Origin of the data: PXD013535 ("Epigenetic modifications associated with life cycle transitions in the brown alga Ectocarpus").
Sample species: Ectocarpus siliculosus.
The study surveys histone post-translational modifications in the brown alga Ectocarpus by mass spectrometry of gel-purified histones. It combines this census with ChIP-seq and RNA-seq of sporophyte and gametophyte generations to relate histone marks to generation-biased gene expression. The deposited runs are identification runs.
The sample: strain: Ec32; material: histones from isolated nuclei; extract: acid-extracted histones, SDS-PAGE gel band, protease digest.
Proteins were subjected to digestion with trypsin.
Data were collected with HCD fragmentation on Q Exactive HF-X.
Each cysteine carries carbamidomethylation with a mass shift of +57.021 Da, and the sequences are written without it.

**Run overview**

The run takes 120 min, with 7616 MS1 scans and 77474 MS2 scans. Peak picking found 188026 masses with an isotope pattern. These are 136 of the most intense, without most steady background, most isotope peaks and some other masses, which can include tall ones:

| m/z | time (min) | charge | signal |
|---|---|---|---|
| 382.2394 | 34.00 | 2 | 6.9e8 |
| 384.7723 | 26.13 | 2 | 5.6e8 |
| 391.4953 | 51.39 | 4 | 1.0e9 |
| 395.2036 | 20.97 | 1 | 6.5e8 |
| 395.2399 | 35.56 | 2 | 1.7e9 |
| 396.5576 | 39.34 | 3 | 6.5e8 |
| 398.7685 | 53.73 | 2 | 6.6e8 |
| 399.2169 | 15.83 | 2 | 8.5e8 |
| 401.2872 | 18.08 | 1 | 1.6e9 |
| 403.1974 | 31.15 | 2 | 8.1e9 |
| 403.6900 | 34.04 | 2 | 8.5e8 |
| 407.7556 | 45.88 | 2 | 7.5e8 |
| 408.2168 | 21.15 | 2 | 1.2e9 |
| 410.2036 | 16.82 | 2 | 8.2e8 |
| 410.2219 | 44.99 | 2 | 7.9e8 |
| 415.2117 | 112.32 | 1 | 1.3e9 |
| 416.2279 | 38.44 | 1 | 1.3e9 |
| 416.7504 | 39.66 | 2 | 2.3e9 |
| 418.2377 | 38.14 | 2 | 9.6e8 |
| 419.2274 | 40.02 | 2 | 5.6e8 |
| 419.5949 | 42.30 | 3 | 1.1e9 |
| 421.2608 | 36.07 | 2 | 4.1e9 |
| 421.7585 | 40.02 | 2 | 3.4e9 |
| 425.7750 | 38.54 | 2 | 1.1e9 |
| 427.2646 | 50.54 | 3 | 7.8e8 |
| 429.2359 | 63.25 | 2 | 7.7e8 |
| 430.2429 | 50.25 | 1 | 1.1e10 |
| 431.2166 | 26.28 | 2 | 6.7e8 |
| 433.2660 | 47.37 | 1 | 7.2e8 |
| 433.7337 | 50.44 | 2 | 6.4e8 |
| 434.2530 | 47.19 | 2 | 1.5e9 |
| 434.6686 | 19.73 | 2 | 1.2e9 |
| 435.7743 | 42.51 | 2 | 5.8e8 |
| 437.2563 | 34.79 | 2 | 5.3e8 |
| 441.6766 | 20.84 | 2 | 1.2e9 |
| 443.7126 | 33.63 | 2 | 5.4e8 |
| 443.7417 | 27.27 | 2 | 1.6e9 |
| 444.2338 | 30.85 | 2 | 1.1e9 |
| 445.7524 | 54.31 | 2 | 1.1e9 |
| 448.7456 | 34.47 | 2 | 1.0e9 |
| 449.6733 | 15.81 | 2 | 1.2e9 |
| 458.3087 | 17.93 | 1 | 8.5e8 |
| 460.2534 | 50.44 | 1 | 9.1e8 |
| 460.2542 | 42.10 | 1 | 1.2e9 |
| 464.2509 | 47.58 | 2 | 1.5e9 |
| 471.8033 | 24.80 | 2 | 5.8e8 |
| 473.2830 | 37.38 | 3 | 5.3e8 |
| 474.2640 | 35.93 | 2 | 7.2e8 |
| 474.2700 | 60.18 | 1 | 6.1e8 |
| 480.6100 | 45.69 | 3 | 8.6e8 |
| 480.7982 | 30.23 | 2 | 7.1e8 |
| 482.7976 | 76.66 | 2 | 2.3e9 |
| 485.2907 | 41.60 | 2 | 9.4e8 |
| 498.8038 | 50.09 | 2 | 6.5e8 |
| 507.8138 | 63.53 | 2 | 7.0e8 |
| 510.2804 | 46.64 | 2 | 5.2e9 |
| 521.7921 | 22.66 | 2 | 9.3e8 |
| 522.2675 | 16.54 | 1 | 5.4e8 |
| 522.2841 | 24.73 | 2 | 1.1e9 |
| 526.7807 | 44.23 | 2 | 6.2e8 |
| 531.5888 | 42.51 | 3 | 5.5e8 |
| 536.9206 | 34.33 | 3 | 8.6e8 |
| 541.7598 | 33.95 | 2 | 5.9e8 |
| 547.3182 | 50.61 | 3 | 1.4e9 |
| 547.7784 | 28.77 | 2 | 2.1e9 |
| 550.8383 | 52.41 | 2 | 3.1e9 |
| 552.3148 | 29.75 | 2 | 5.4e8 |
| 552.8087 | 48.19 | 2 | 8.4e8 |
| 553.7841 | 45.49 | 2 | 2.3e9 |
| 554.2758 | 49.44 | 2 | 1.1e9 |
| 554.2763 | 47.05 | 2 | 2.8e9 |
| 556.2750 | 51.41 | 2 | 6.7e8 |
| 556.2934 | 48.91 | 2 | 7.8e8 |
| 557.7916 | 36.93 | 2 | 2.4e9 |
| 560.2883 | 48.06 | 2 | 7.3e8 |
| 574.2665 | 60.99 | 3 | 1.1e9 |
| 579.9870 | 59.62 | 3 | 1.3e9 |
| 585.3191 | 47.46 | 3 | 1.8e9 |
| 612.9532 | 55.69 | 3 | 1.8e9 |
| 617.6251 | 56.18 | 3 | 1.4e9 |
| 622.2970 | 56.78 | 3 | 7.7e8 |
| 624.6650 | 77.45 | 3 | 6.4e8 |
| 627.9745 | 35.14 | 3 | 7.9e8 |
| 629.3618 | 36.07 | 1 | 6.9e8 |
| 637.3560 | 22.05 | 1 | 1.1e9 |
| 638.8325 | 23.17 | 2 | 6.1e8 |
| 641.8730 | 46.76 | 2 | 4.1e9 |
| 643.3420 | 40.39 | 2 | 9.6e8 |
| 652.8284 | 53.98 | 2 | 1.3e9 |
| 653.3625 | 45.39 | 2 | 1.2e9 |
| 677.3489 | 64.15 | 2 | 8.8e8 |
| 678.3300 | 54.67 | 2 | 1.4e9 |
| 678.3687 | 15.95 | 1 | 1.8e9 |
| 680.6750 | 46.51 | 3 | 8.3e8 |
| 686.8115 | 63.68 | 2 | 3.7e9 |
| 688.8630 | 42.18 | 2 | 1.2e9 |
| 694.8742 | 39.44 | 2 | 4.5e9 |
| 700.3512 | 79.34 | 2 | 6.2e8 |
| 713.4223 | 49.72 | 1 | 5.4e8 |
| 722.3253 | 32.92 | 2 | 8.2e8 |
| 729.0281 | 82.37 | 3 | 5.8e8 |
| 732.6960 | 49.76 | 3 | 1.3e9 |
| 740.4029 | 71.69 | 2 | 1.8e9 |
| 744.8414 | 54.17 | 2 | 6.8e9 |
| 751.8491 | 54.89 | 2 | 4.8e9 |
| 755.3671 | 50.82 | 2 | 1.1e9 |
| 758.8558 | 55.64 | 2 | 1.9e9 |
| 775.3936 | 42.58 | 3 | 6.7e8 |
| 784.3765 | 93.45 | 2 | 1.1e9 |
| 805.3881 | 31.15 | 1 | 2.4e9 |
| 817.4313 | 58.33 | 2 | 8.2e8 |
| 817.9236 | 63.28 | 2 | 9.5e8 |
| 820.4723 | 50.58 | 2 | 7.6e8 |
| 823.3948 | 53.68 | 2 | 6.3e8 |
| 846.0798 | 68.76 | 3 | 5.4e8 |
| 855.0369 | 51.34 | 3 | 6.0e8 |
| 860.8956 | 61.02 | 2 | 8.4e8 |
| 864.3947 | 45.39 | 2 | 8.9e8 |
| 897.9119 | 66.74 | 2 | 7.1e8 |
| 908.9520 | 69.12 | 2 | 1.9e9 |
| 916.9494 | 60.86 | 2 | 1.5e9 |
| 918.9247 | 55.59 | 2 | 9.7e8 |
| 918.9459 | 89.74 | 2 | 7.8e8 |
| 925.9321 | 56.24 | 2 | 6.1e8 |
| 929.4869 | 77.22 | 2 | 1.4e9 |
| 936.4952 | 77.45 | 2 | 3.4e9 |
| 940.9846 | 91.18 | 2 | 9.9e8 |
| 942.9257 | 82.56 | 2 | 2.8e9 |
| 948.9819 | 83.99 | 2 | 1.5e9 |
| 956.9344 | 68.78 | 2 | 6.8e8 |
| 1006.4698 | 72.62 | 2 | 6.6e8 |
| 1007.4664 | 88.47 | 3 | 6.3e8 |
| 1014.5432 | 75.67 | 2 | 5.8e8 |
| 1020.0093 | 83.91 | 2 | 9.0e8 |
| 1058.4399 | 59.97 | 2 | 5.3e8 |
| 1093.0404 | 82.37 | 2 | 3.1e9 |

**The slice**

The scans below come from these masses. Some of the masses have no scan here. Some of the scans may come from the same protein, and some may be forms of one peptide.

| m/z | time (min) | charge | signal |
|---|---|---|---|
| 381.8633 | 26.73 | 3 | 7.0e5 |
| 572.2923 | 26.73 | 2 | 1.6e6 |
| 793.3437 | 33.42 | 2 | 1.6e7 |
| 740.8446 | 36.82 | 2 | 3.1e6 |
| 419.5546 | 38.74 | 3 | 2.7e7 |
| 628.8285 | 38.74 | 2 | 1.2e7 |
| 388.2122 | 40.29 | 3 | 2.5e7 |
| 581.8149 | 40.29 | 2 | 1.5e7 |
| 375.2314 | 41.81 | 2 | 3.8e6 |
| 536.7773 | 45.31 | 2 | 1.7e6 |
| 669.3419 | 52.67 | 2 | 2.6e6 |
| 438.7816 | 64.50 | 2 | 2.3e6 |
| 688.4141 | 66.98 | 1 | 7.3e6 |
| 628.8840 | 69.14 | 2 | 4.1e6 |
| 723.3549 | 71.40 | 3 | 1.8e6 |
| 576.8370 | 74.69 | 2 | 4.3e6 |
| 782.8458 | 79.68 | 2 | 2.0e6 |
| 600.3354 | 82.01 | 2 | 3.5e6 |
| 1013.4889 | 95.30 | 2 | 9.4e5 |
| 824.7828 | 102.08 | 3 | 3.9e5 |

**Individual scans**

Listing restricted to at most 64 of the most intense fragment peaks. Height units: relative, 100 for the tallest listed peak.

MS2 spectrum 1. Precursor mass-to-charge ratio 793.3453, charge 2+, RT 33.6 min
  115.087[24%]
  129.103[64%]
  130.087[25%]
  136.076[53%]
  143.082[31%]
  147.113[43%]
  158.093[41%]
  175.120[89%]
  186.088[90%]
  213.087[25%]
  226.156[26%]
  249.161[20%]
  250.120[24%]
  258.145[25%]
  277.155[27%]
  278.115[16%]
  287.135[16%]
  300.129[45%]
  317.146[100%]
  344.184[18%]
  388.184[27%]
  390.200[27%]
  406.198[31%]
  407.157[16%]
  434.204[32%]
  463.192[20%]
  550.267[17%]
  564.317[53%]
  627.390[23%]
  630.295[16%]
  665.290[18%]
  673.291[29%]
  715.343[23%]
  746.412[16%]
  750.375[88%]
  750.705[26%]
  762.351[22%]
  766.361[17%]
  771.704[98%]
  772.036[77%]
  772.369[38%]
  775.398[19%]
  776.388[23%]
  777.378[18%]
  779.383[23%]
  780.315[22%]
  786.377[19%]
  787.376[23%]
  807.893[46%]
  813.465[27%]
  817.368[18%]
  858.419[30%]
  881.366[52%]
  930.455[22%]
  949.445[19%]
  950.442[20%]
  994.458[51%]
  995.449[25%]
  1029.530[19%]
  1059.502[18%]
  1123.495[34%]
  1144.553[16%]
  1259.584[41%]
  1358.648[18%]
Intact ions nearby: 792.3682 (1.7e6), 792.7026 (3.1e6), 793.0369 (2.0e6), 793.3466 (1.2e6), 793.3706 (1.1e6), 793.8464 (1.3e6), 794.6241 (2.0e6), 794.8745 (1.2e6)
Interpreted peaks: 147.113: y_1, 550.267: y_4, 665.290: y_5, 780.315: y_6, 881.366: y_7, 994.458: y_8, 1123.495: y_9, 186.088: b_2, 300.129: b_3, 463.192: b_4, 129.103: y_1-H2O, 130.087: y_1-NH3, 258.145: y_2-NH3, 817.368: y_7-CH4SO, 930.455: y_8-CH4SO, 1059.502: y_9-CH4SO, 158.093: a_2, 344.184: ELT internal, 388.184: YEL-H2O internal, 406.198: YEL internal, 407.157: NYE internal, 136.076: Imm-Y
Likeliest peptide: NANYELTDDM(+15.99)QQK
Match probability: 99%

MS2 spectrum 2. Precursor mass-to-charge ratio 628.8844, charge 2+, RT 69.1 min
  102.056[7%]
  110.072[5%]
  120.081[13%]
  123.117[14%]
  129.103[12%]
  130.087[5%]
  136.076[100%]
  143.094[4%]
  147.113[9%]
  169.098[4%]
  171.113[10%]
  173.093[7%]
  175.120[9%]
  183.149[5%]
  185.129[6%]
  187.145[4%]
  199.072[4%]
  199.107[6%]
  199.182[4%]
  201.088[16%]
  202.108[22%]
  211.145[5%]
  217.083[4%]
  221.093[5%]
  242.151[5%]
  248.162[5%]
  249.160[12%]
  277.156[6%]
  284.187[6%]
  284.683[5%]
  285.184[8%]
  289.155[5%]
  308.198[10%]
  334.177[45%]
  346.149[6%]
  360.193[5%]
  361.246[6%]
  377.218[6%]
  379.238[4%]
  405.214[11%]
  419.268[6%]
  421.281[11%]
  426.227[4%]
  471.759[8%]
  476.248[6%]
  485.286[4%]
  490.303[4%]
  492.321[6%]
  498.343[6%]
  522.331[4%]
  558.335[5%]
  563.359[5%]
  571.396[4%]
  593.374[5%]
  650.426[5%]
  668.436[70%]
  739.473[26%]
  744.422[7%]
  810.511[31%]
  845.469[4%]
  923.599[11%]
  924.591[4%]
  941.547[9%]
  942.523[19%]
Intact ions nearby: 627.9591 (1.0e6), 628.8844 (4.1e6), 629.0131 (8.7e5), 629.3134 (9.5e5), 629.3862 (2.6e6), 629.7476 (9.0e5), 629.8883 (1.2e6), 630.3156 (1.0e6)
Interpreted peaks: 147.113: y_1, 248.162: y_2, 361.246: y_3, 668.436: y_6, 739.473: y_7, 810.511: y_8, 923.599: y_9, 171.113: b_2, 334.177: b_3, 129.103: y_1-H2O, 130.087: y_1-NH3, 650.426: y_6-H2O, 169.098: AP internal, 183.149: PI-CO internal, 185.129: LA internal, 211.145: PI internal, 221.093: GY internal, 249.160: YL-CO internal, 277.156: YL internal, 308.198: PPI internal, 379.238: APPI internal, 405.214: GYLA internal, 421.281: PPII internal, 522.331: PPIIT internal, 136.076: Imm-Y
Likeliest peptide: LGYLAAPPIITK
Match probability: 99%

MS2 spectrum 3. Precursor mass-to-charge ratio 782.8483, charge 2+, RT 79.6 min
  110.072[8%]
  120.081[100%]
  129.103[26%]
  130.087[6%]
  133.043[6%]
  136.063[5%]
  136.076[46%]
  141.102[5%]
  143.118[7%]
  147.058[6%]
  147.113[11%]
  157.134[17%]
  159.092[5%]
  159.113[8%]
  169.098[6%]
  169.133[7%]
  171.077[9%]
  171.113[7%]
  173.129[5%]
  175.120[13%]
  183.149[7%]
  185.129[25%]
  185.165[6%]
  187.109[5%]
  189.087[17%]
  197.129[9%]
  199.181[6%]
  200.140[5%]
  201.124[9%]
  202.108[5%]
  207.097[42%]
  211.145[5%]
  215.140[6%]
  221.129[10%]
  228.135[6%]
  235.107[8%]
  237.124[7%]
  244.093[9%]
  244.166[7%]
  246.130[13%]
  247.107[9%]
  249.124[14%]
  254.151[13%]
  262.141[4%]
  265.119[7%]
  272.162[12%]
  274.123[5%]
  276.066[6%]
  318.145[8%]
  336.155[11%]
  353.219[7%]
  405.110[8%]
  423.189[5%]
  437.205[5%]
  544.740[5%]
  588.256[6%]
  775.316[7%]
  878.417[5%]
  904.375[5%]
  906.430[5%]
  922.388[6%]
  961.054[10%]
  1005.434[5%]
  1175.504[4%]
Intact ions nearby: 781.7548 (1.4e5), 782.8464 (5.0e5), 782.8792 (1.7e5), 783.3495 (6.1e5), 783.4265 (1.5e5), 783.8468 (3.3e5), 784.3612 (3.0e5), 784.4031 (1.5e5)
Interpreted peaks: 207.097: y_2, 185.129: b_2, 272.162: b_3, 775.316: b_7, 922.388: b_8, 189.087: y_2-H2O, 336.155: y_3-H2O, 423.189: y_4-H2O, 254.151: b_3-H2O, 353.219: b_4-H2O, 904.375: b_8-H2O, 1005.434: b_9-H2O, 157.134: a_2, 244.166: a_3, 159.113: SV-CO internal, 169.098: SV-H2O internal, 187.109: SV internal, 221.129: FT-CO internal, 235.107: SF internal, 249.124: FT internal, 276.066: CD internal, 437.205: FTTS internal, 120.081: Imm-F, 133.043: Imm-C(cam)
Likeliest peptide: LASVCDEFTTSFTS
Match probability: 90%

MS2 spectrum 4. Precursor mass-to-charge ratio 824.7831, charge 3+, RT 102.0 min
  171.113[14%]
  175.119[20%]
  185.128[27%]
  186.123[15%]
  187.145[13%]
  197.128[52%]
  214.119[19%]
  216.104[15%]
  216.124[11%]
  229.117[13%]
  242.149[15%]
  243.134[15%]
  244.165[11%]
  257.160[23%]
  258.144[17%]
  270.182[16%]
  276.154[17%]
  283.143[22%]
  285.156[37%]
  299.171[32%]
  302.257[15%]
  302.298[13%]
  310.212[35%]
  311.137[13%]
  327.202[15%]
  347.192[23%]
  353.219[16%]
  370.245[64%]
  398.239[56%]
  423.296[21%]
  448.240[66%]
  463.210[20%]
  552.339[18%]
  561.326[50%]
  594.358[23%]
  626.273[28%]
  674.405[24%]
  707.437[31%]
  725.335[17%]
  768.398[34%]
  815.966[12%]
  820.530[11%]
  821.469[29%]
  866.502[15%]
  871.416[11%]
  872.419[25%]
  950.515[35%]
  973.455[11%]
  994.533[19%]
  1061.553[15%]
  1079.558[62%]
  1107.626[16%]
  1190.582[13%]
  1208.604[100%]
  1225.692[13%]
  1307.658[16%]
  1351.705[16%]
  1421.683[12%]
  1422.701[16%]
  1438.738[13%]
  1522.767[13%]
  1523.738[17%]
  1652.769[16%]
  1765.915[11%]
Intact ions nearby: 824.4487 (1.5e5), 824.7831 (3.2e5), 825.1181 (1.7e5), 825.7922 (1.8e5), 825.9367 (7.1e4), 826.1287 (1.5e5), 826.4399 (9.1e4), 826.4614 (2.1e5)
Interpreted peaks: 276.154: y_2, 347.192: y_3, 448.240: y_4, 561.326: y_5, 674.405: y_6, 821.469: y_7, 950.515: y_8, 1079.558: y_9, 1208.604: y_10, 1307.658: y_11, 1522.767: y_13, 185.128: b_2, 242.149: b_3, 299.171: b_4, 398.239: b_5, 594.358: b_7, 707.437: b_8, 820.530: b_9, 258.144: y_2-H2O, 1061.553: y_9-H2O, 1190.582: y_10-H2O, 370.245: a_5, 186.123: NV-CO internal, 197.128: VP internal, 214.119: NV internal, 229.117: VE internal, 243.134: LE internal, 285.156: AGGV internal, 310.212: PVI internal, 353.219: GVPV internal, 423.296: PVIL internal, 552.339: PVILE internal
Likeliest peptide: LAGGVPVILETNVEEEFLLTAEK as its M+1 isotope
Match probability: 95%

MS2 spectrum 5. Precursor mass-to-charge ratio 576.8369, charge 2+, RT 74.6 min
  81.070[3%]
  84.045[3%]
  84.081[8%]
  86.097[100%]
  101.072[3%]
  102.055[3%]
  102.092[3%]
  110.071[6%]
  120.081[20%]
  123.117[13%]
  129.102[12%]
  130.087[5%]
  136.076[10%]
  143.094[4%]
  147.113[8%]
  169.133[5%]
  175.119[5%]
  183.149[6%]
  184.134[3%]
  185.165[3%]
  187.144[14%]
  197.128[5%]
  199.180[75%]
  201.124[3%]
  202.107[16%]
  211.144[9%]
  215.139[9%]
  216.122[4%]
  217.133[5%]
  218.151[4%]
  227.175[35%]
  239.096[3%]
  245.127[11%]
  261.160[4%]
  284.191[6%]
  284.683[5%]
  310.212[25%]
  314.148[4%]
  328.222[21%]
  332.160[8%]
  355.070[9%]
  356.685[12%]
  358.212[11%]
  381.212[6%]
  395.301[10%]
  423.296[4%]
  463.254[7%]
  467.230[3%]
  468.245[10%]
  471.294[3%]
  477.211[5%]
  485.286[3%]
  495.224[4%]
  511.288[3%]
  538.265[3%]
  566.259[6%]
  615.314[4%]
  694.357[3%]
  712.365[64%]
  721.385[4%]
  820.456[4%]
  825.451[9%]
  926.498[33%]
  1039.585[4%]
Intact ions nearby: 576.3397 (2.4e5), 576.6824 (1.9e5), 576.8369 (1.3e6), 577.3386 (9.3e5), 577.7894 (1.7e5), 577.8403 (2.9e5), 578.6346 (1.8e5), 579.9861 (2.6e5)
Interpreted peaks: 147.113: y_1, 218.151: y_2, 381.212: y_3, 468.245: y_4, 615.314: y_5, 712.365: y_6, 356.685: y_6^2, 825.451: y_7, 926.498: y_8, 1039.585: y_9, 227.175: b_2, 328.222: b_3, 129.102: y_1-H2O, 130.087: y_1-NH3, 201.124: y_2-NH3, 694.357: y_6-H2O, 511.288: y_9-H2O^2, 310.212: b_3-H2O, 423.296: b_4-H2O, 199.180: a_2, 183.149: LP-CO internal, 187.144: LT-CO internal, 197.128: LT-H2O internal, 211.144: LP internal, 215.139: LT internal, 217.133: PF-CO internal, 245.127: PF internal, 314.148: PFS-H2O internal, 332.160: PFS internal, 358.212: LPF internal, 495.224: PFSY internal, 566.259: PFSYA internal, 84.081: Imm-K-NH3, 86.097: Imm-L/I, 120.081: Imm-F, 136.076: Imm-Y
Likeliest peptide: LLTLPFSYAK
Match probability: 99%

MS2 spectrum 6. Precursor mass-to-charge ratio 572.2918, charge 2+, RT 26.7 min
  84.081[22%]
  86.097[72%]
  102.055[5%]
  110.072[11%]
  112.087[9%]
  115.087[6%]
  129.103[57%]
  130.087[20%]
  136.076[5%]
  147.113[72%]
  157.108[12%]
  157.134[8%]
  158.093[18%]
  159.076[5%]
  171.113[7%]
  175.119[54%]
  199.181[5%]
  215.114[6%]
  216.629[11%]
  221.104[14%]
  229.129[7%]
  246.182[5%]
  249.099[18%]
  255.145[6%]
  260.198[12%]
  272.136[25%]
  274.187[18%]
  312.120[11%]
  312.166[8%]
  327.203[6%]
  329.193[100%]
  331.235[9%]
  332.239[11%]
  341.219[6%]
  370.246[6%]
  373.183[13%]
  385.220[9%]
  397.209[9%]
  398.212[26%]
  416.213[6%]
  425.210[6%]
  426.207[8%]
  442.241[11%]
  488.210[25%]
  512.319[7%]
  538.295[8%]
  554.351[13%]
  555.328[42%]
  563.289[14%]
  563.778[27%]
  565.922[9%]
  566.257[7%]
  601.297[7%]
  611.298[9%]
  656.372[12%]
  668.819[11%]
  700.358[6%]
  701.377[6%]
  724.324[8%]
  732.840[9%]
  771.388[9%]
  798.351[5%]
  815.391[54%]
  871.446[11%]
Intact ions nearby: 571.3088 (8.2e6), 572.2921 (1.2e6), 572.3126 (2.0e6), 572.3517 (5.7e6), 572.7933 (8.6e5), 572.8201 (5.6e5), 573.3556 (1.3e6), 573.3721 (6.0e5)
Interpreted peaks: 175.119: y_1, 329.193: y_3, 656.372: y_6, 373.183: b_3, 488.210: b_4, 601.297: b_5, 700.358: b_6, 815.391: b_7, 157.108: y_1-H2O, 158.093: y_1-NH3, 255.145: y_2-NH3, 312.166: y_3-NH3, 426.207: y_4-H2O, 563.289: p-H2O^2, 563.778: p-NH3^2, 86.097: Imm-L/I, 112.087: Imm-R-NH3
Likeliest peptide: RTDDIVDGPR
Match probability: 99%

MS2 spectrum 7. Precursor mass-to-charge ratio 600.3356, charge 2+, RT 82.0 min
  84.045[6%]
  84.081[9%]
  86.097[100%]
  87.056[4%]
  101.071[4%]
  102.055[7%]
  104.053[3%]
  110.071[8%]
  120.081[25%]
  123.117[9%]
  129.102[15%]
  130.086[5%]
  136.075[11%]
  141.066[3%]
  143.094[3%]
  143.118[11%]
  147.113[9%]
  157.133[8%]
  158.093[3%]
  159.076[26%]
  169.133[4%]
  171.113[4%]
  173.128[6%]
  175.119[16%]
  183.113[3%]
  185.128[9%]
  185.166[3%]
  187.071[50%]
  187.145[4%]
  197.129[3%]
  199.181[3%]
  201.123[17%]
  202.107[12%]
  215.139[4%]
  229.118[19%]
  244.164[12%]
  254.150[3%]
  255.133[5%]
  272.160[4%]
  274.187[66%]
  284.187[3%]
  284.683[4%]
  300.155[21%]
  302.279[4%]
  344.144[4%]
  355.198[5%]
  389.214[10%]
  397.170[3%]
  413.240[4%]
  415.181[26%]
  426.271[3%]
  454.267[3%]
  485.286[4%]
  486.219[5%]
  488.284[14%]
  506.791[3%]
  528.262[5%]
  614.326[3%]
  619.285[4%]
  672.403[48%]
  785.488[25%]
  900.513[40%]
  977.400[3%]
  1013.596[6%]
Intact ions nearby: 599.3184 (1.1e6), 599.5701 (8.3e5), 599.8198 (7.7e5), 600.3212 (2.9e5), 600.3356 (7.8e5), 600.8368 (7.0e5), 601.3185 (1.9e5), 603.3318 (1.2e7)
Interpreted peaks: 175.119: y_1, 274.187: y_2, 389.214: y_3, 488.284: y_4, 672.403: y_6, 785.488: y_7, 900.513: y_8, 1013.596: y_9, 187.071: b_2, 300.155: b_3, 415.181: b_4, 528.262: b_5, 158.093: y_1-NH3, 397.170: b_4-H2O, 159.076: a_2, 272.160: a_3, 157.133: AL-CO internal, 185.128: AL internal, 201.123: LD-CO internal, 229.118: LD internal, 413.240: ALDL internal, 86.097: Imm-L/I
Likeliest peptide: DALDLALVDVR
Match probability: 99%

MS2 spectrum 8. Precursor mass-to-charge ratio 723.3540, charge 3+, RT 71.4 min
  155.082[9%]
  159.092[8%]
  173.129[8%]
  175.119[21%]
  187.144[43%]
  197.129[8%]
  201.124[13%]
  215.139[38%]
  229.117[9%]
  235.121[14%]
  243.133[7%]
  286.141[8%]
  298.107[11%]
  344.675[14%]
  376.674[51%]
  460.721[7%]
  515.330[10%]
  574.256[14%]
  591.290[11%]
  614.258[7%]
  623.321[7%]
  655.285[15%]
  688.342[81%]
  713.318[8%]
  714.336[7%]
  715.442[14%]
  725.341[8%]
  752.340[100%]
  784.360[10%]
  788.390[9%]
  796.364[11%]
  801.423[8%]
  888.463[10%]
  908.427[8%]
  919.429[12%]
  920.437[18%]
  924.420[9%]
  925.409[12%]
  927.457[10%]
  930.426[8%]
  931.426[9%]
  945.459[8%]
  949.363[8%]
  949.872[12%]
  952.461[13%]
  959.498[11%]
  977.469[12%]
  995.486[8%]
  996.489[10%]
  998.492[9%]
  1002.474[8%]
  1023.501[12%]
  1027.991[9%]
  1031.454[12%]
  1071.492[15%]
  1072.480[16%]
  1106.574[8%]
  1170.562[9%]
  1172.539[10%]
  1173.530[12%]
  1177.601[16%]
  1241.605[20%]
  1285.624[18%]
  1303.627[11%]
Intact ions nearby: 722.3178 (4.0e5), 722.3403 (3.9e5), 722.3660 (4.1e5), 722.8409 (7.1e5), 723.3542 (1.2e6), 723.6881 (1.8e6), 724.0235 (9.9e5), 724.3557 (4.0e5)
Interpreted peaks: 175.119: y_1, 655.285: y_5, 752.340: y_6, 376.674: y_6^2, 952.461: y_8, 1023.501: y_9, 1170.562: y_10, 1241.605: y_11, 977.469: y_17^2, 1027.991: y_18^2, 215.139: b_2, 927.457: b_8, 998.492: b_9, 1303.627: b_12, 591.290: y_5-CH4SO, 688.342: y_6-CH4SO, 344.675: y_6-CH4SO^2, 801.423: y_7-CH4SO, 888.463: y_8-CH4SO, 959.498: y_9-CH4SO, 1177.601: y_11-CH4SO, 945.459: y_17-CH4SO^2, 197.129: b_2-H2O, 1285.624: b_12-H2O, 187.144: a_2, 155.082: PG internal, 173.129: SL-CO internal, 201.124: SL internal, 235.121: PH internal
Likeliest peptide: ITYDTPHVAFASLPGM(+15.99)FER
Match probability: 99%

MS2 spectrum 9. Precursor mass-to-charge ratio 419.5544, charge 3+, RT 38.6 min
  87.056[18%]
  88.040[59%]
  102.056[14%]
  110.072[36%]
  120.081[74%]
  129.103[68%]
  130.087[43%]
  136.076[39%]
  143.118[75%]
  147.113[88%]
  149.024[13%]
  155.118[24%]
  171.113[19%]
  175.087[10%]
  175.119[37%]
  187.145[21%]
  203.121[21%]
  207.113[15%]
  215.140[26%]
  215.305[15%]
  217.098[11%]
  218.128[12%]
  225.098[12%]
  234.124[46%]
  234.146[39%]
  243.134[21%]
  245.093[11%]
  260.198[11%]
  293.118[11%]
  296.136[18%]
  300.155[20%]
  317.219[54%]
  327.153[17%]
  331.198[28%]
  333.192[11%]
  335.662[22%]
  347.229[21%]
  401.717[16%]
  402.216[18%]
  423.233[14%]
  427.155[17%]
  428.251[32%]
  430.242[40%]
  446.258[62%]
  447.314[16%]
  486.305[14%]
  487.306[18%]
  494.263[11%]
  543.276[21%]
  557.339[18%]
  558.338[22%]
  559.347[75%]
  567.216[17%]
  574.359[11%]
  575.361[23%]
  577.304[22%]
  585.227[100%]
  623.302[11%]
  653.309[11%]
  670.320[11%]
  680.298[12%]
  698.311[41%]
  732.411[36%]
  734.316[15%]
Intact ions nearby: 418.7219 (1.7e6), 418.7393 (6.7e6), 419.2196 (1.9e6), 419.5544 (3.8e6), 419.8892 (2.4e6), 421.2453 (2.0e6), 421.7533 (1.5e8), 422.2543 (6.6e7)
Interpreted peaks: 147.113: y_1, 260.198: y_2, 317.219: y_3, 446.258: y_4, 559.347: y_5, 296.136: b_3, 585.227: b_6, 293.118: b_6^2, 698.311: b_7, 129.103: y_1-H2O, 130.087: y_1-NH3, 428.251: y_4-H2O, 567.216: b_6-H2O, 680.298: b_7-H2O, 670.320: a_7, 300.155: LEG internal, 427.155: HSSD internal, 88.040: Imm-D, 102.056: Imm-E, 110.072: Imm-H
Likeliest peptide: ASHSSDILEGIK
Match probability: 99%

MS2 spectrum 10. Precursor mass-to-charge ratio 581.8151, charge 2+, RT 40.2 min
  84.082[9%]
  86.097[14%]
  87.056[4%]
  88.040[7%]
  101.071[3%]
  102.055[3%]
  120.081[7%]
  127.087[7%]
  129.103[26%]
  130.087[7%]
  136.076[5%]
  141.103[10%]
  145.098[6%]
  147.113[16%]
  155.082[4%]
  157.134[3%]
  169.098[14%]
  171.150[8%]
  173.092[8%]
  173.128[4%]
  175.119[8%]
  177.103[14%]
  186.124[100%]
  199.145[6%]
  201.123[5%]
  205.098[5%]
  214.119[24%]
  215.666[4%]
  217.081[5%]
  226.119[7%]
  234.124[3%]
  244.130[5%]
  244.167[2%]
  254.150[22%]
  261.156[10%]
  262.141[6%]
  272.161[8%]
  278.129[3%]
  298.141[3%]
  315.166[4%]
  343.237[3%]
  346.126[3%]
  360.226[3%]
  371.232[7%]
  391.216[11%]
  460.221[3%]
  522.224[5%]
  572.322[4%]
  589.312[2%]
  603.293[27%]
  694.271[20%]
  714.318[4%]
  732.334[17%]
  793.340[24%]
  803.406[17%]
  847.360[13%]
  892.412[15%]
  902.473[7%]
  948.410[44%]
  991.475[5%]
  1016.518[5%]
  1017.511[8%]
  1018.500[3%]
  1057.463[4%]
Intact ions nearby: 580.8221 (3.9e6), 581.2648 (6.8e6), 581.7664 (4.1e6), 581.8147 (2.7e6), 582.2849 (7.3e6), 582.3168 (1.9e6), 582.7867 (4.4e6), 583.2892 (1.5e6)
Interpreted peaks: 147.113: y_1, 261.156: y_2, 360.226: y_3, 205.098: b_2, 589.312: b_5, 803.406: b_7, 902.473: b_8, 1016.518: b_9, 129.103: y_1-H2O, 130.087: y_1-NH3, 244.130: y_2-NH3, 177.103: a_2, 84.082: Imm-K-NH3, 86.097: Imm-L/I, 87.056: Imm-N, 88.040: Imm-D, 120.081: Imm-F
Likeliest peptide: GFIDRVDVNK
Match probability: 99%

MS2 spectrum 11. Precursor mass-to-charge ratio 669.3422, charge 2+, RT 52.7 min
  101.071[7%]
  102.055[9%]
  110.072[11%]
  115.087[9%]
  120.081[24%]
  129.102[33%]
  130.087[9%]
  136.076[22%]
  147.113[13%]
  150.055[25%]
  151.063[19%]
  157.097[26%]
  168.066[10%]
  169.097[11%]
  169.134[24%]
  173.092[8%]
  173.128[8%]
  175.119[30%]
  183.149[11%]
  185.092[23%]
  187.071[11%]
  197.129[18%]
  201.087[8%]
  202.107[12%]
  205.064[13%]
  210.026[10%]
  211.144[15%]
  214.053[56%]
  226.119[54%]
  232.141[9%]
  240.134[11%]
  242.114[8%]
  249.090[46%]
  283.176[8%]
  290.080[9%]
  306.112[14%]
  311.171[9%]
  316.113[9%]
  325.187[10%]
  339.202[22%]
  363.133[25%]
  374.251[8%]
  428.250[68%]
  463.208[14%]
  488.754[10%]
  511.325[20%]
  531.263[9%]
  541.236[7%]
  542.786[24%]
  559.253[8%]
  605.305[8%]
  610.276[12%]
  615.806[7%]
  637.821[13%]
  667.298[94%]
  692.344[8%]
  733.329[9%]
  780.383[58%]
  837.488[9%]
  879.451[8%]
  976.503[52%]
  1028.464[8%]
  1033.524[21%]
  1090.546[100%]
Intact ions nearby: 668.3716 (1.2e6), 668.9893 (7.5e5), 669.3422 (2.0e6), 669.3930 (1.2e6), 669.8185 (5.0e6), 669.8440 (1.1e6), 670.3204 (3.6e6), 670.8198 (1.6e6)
Interpreted peaks: 147.113: y_1, 1028.464: y_9, 211.144: b_2, 129.102: y_1-H2O, 130.087: y_1-NH3, 183.149: a_2, 101.071: Imm-Q, 136.076: Imm-Y
Likeliest peptide: LPVQASLDM(+15.99)YGK
Match probability: 90%
Probable co-eluting peptide: TM(+15.99)GGPVLGFCAGR (2+), giving 175.119: y_1, 232.141: y_2, 249.090: b_2, 306.112: b_3, 363.133: b_4, 463.208: y_4, 559.253: b_6, 610.276: y_5, 667.298: y_6, 780.383: y_7, 879.451: y_8, 976.503: y_9, 1033.524: y_10, 1090.546: y_11

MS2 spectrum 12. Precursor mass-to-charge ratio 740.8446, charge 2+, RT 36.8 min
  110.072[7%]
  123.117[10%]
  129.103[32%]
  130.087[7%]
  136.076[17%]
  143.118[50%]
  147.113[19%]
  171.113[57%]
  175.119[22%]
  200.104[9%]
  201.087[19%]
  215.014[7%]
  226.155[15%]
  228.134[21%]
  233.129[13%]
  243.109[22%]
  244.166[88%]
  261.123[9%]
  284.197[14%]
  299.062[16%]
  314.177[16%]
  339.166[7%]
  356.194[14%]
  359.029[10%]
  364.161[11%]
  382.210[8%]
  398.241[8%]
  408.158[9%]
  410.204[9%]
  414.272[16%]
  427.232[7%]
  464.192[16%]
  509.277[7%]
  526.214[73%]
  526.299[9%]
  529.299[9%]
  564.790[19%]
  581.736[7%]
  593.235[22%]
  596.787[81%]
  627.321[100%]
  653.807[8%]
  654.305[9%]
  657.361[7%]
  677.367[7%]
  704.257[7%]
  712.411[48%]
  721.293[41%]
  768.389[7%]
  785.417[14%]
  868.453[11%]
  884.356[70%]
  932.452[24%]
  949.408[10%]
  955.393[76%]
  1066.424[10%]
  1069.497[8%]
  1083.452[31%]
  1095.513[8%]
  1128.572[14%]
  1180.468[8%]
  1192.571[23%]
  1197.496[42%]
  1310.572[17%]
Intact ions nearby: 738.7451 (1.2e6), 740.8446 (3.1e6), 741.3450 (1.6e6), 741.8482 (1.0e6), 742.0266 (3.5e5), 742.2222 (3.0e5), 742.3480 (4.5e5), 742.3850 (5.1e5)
Interpreted peaks: 175.119: y_1, 464.192: y_3, 593.235: y_4, 721.293: y_5, 884.356: y_6, 955.393: y_7, 1083.452: y_8, 1197.496: y_9, 1310.572: y_10, 171.113: b_2, 284.197: b_3, 398.241: b_4, 526.299: b_5, 1066.424: y_8-NH3, 1180.468: y_9-NH3, 509.277: b_5-NH3, 143.118: a_2, 356.194: LNQ internal, 427.232: LNQA internal, 136.076: Imm-Y
Likeliest peptide: AVLNQAYQECER
Match probability: 99%
Probable co-eluting peptide: SSNPYM(+15.99)QQDGLPK (2+), giving 147.113: y_1, 244.166: y_2, 414.272: y_4, 529.299: y_5, 657.361: y_6, 785.417: y_7, 932.452: y_8, 1095.513: y_9, 1192.571: y_10

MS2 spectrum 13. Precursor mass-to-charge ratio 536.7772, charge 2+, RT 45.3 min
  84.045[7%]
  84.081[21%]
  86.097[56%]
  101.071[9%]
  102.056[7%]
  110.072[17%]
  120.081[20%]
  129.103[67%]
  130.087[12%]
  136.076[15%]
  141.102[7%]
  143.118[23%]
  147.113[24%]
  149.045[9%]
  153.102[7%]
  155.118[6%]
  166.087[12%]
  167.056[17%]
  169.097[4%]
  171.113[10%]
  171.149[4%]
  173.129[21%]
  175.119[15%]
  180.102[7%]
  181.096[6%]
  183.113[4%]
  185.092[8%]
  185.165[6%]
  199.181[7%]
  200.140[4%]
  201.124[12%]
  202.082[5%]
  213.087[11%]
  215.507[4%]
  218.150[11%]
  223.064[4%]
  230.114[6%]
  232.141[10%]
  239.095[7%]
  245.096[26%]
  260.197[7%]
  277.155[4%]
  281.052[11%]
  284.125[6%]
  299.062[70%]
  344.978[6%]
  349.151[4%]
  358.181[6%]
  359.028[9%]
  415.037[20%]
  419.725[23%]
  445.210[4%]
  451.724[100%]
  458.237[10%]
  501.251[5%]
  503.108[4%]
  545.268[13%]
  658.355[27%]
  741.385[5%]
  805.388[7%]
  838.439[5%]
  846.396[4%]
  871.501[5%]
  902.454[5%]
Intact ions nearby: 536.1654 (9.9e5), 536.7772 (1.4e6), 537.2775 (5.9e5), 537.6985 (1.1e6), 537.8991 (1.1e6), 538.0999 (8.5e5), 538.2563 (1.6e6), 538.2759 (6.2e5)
Interpreted peaks: 175.119: y_1, 232.141: y_2, 458.237: y_4, 545.268: y_5, 658.355: y_6, 805.388: y_7, 451.724: y_8^2, 171.113: b_2, 741.385: y_7-CH4SO, 838.439: y_8-CH4SO, 419.725: y_8-CH4SO^2, 153.102: b_2-H2O, 143.118: a_2, 284.125: PEG internal, 358.181: IPM(+15.99) internal, 445.210: PM(+15.99)LS internal, 84.045: Imm-E-H2O, 86.097: Imm-L/I, 102.056: Imm-E
Likeliest peptide: GIPM(+15.99)LSPEGR
Match probability: 99%

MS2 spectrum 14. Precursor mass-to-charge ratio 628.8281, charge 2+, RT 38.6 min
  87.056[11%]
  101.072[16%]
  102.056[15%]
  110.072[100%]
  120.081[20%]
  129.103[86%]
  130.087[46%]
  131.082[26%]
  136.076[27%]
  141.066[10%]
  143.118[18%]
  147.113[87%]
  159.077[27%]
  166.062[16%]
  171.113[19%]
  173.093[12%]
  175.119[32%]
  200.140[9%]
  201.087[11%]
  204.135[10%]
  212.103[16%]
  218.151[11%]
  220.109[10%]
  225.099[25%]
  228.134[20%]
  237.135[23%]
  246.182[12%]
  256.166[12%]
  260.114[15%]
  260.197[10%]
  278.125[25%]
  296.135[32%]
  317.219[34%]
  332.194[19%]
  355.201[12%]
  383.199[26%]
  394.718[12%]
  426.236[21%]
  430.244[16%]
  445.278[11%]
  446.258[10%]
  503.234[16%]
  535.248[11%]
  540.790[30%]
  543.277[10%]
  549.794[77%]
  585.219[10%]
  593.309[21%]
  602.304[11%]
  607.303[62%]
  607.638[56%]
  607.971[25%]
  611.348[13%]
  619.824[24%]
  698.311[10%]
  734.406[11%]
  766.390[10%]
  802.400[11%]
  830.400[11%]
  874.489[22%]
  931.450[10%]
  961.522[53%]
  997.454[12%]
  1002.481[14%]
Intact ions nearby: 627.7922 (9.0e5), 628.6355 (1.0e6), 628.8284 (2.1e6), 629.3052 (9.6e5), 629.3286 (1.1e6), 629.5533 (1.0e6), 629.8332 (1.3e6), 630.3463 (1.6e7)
The same neutral mass as scan 9, at another charge and at about the same time. Recurring here: scan 9's b_3, b_7, y_1, y_2, y_3 and y_4.
Interpreted peaks: 147.113: y_1, 260.197: y_2, 317.219: y_3, 446.258: y_4, 874.489: y_8, 961.522: y_9, 549.794: y_10^2, 593.309: y_11^2, 159.077: b_2, 296.135: b_3, 698.311: b_7, 997.454: b_10, 129.103: y_1-H2O, 130.087: y_1-NH3, 540.790: y_10-H2O^2, 141.066: b_2-H2O, 278.125: b_3-H2O, 131.082: a_2, 619.824: p-H2O^2, 143.118: GI-CO internal, 171.113: GI internal, 225.099: SH internal, 102.056: Imm-E, 110.072: Imm-H
Likeliest peptide: ASHSSDILEGIK
Match probability: 99%

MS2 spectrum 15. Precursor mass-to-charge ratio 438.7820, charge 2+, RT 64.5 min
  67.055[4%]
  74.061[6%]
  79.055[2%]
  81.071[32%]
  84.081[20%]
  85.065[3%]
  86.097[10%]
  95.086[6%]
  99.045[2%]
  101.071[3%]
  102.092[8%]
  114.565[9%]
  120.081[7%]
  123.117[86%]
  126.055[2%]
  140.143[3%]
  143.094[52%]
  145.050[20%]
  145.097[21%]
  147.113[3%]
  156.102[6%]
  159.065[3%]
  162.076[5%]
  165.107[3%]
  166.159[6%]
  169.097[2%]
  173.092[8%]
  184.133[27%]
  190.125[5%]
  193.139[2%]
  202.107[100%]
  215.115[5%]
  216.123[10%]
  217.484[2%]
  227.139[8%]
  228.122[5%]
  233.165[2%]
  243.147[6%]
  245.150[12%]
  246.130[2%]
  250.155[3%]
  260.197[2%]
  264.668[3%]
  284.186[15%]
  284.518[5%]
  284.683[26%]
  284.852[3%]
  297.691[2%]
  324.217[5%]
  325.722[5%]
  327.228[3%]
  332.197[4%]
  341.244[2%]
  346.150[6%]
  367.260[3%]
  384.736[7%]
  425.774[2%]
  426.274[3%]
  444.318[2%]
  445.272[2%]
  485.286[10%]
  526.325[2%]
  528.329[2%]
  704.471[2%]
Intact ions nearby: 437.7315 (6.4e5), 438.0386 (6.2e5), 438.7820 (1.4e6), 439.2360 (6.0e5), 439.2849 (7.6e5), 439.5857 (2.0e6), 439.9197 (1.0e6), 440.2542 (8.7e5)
Interpreted peaks: no ion series assigned
Likeliest peptide: not identified

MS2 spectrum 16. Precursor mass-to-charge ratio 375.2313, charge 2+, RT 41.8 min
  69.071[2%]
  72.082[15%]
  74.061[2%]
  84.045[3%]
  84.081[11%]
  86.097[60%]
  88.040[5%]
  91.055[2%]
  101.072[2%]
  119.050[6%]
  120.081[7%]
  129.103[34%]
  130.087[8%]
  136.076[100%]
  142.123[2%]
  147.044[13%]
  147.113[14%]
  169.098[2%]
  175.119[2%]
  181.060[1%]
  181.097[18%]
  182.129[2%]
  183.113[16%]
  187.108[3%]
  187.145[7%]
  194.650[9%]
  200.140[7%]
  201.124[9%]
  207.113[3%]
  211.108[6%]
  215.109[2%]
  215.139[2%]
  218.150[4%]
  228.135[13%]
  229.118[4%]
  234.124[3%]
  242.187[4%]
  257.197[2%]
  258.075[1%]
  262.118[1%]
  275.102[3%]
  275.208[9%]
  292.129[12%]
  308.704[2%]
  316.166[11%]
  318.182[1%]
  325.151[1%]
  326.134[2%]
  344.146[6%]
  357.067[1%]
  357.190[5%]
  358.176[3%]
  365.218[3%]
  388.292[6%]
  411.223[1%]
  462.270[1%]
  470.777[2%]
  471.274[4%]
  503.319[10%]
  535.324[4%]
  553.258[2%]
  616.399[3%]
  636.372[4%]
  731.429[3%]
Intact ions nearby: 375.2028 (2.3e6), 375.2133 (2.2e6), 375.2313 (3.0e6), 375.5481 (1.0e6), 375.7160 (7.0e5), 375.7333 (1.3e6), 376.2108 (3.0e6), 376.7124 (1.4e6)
Interpreted peaks: 147.113: y_1, 218.150: y_2, 365.218: y_3, 535.324: y_5, 636.372: y_6, 215.139: b_2, 129.103: y_1-H2O, 130.087: y_1-NH3, 200.140: y_2-H2O, 201.124: y_2-NH3, 187.145: a_2, 318.182: GIF internal, 74.061: Imm-T, 84.081: Imm-K-NH3, 86.097: Imm-L/I, 120.081: Imm-F
Likeliest peptide: ITGIFAK
Match probability: 80%
Lower-ranked matches: something unlisted (20%)

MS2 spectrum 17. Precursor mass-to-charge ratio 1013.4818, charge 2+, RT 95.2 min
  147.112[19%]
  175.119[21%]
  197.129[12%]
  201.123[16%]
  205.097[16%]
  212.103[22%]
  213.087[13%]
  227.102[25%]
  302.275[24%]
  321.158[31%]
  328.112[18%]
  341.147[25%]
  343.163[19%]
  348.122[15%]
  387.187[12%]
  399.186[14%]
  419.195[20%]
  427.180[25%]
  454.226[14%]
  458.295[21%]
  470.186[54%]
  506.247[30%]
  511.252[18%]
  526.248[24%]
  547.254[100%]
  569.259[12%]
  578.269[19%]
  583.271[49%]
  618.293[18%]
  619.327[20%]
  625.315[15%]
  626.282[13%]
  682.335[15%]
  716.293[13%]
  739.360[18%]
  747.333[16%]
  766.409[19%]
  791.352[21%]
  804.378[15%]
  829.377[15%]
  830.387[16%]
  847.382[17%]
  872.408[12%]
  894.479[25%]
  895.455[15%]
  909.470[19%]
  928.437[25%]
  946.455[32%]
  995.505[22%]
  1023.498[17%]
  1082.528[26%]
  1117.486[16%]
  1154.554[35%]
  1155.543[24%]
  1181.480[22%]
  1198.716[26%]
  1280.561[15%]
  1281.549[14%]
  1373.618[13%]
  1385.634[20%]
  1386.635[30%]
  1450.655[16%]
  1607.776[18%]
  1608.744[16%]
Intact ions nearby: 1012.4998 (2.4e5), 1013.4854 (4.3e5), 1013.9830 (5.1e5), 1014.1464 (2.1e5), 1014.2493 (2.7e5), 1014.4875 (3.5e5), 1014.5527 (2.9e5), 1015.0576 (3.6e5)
Interpreted peaks: 147.112: y_1, 511.252: y_4, 626.282: y_5, 739.360: y_6, 909.470: y_8, 1023.498: y_9, 1154.554: y_10, 1607.776: y_14, 804.378: y_14^2, 205.097: b_2, 419.195: b_4, 872.408: b_8, 1117.486: b_10, 569.259: y_10-NH3^2, 625.315: y_11-H2O^2, 682.335: y_12-H2O^2, 341.147: PEN internal, 454.226: PENI internal
Likeliest peptide: FGVDPENIMNGILDSNYK
Match probability: 99%

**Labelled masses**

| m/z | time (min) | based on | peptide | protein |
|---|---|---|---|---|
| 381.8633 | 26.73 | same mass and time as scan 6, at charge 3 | RTDDIVDGPR | PSY |
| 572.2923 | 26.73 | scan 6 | RTDDIVDGPR | PSY |
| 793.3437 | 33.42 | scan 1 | NANYELTDDM(+15.99)QQK | ATP synthase subunit alpha (D8LJM3) |
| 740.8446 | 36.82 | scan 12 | AVLNQAYQECER | PSY |
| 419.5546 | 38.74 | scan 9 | ASHSSDILEGIK | ATP synthase subunit alpha (D8LJM3) |
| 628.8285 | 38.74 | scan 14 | ASHSSDILEGIK | ATP synthase subunit alpha (D8LJM3) |
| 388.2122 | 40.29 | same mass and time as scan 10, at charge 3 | GFIDRVDVNK | ATP synthase subunit alpha (D8LJM3) |
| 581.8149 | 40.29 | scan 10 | GFIDRVDVNK | ATP synthase subunit alpha (D8LJM3) |
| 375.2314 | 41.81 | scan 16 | ITGIFAK (uncertain) | PSY, if the peptide is right |
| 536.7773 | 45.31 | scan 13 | GIPM(+15.99)LSPEGR | PSY |
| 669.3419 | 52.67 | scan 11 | LPVQASLDM(+15.99)YGK | PSY |
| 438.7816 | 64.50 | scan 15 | no label | - |
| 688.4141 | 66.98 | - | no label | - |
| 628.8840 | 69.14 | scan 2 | LGYLAAPPIITK | Aspartate Aminotransferase (D8LDX0) |
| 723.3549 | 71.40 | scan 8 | ITYDTPHVAFASLPGM(+15.99)FER | Aspartate Aminotransferase (D8LDX0) |
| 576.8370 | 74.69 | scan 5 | LLTLPFSYAK | PSY |
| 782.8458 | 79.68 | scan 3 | LASVCDEFTTSFTS | ATP synthase subunit alpha (D8LJM3) |
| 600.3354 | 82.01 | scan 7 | DALDLALVDVR | PSY |
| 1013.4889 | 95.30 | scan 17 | FGVDPENIMNGILDSNYK | PSY |
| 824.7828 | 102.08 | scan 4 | LAGGVPVILETNVEEEFLLTAEK as its M+1 isotope | Aspartate Aminotransferase (D8LDX0) |

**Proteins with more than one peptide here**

- Scans 1, 3, 9, 10 and 14: 4 peptides of ATP synthase subunit alpha (Esi_0026_0111, D8LJM3). These scans cover residues 461-470 and 484-522 of its 522 residues.
- Scans 2, 4 and 8: 3 peptides of Aspartate Aminotransferase (Esi_0128_0018, D8LDX0). These scans cover residues 201-223, 281-299 and 317-328 of its 469 residues.
- Scans 5, 6, 7, 11, 12, 13 and 17: 7 peptides of 15-cis-phytoene synthase (PSY, D7FT46). These scans cover residues 189-200, 233-242, 272-282, 387-404, 424-445 and 470-479 of its 519 residues. Scan 16 may belong here too.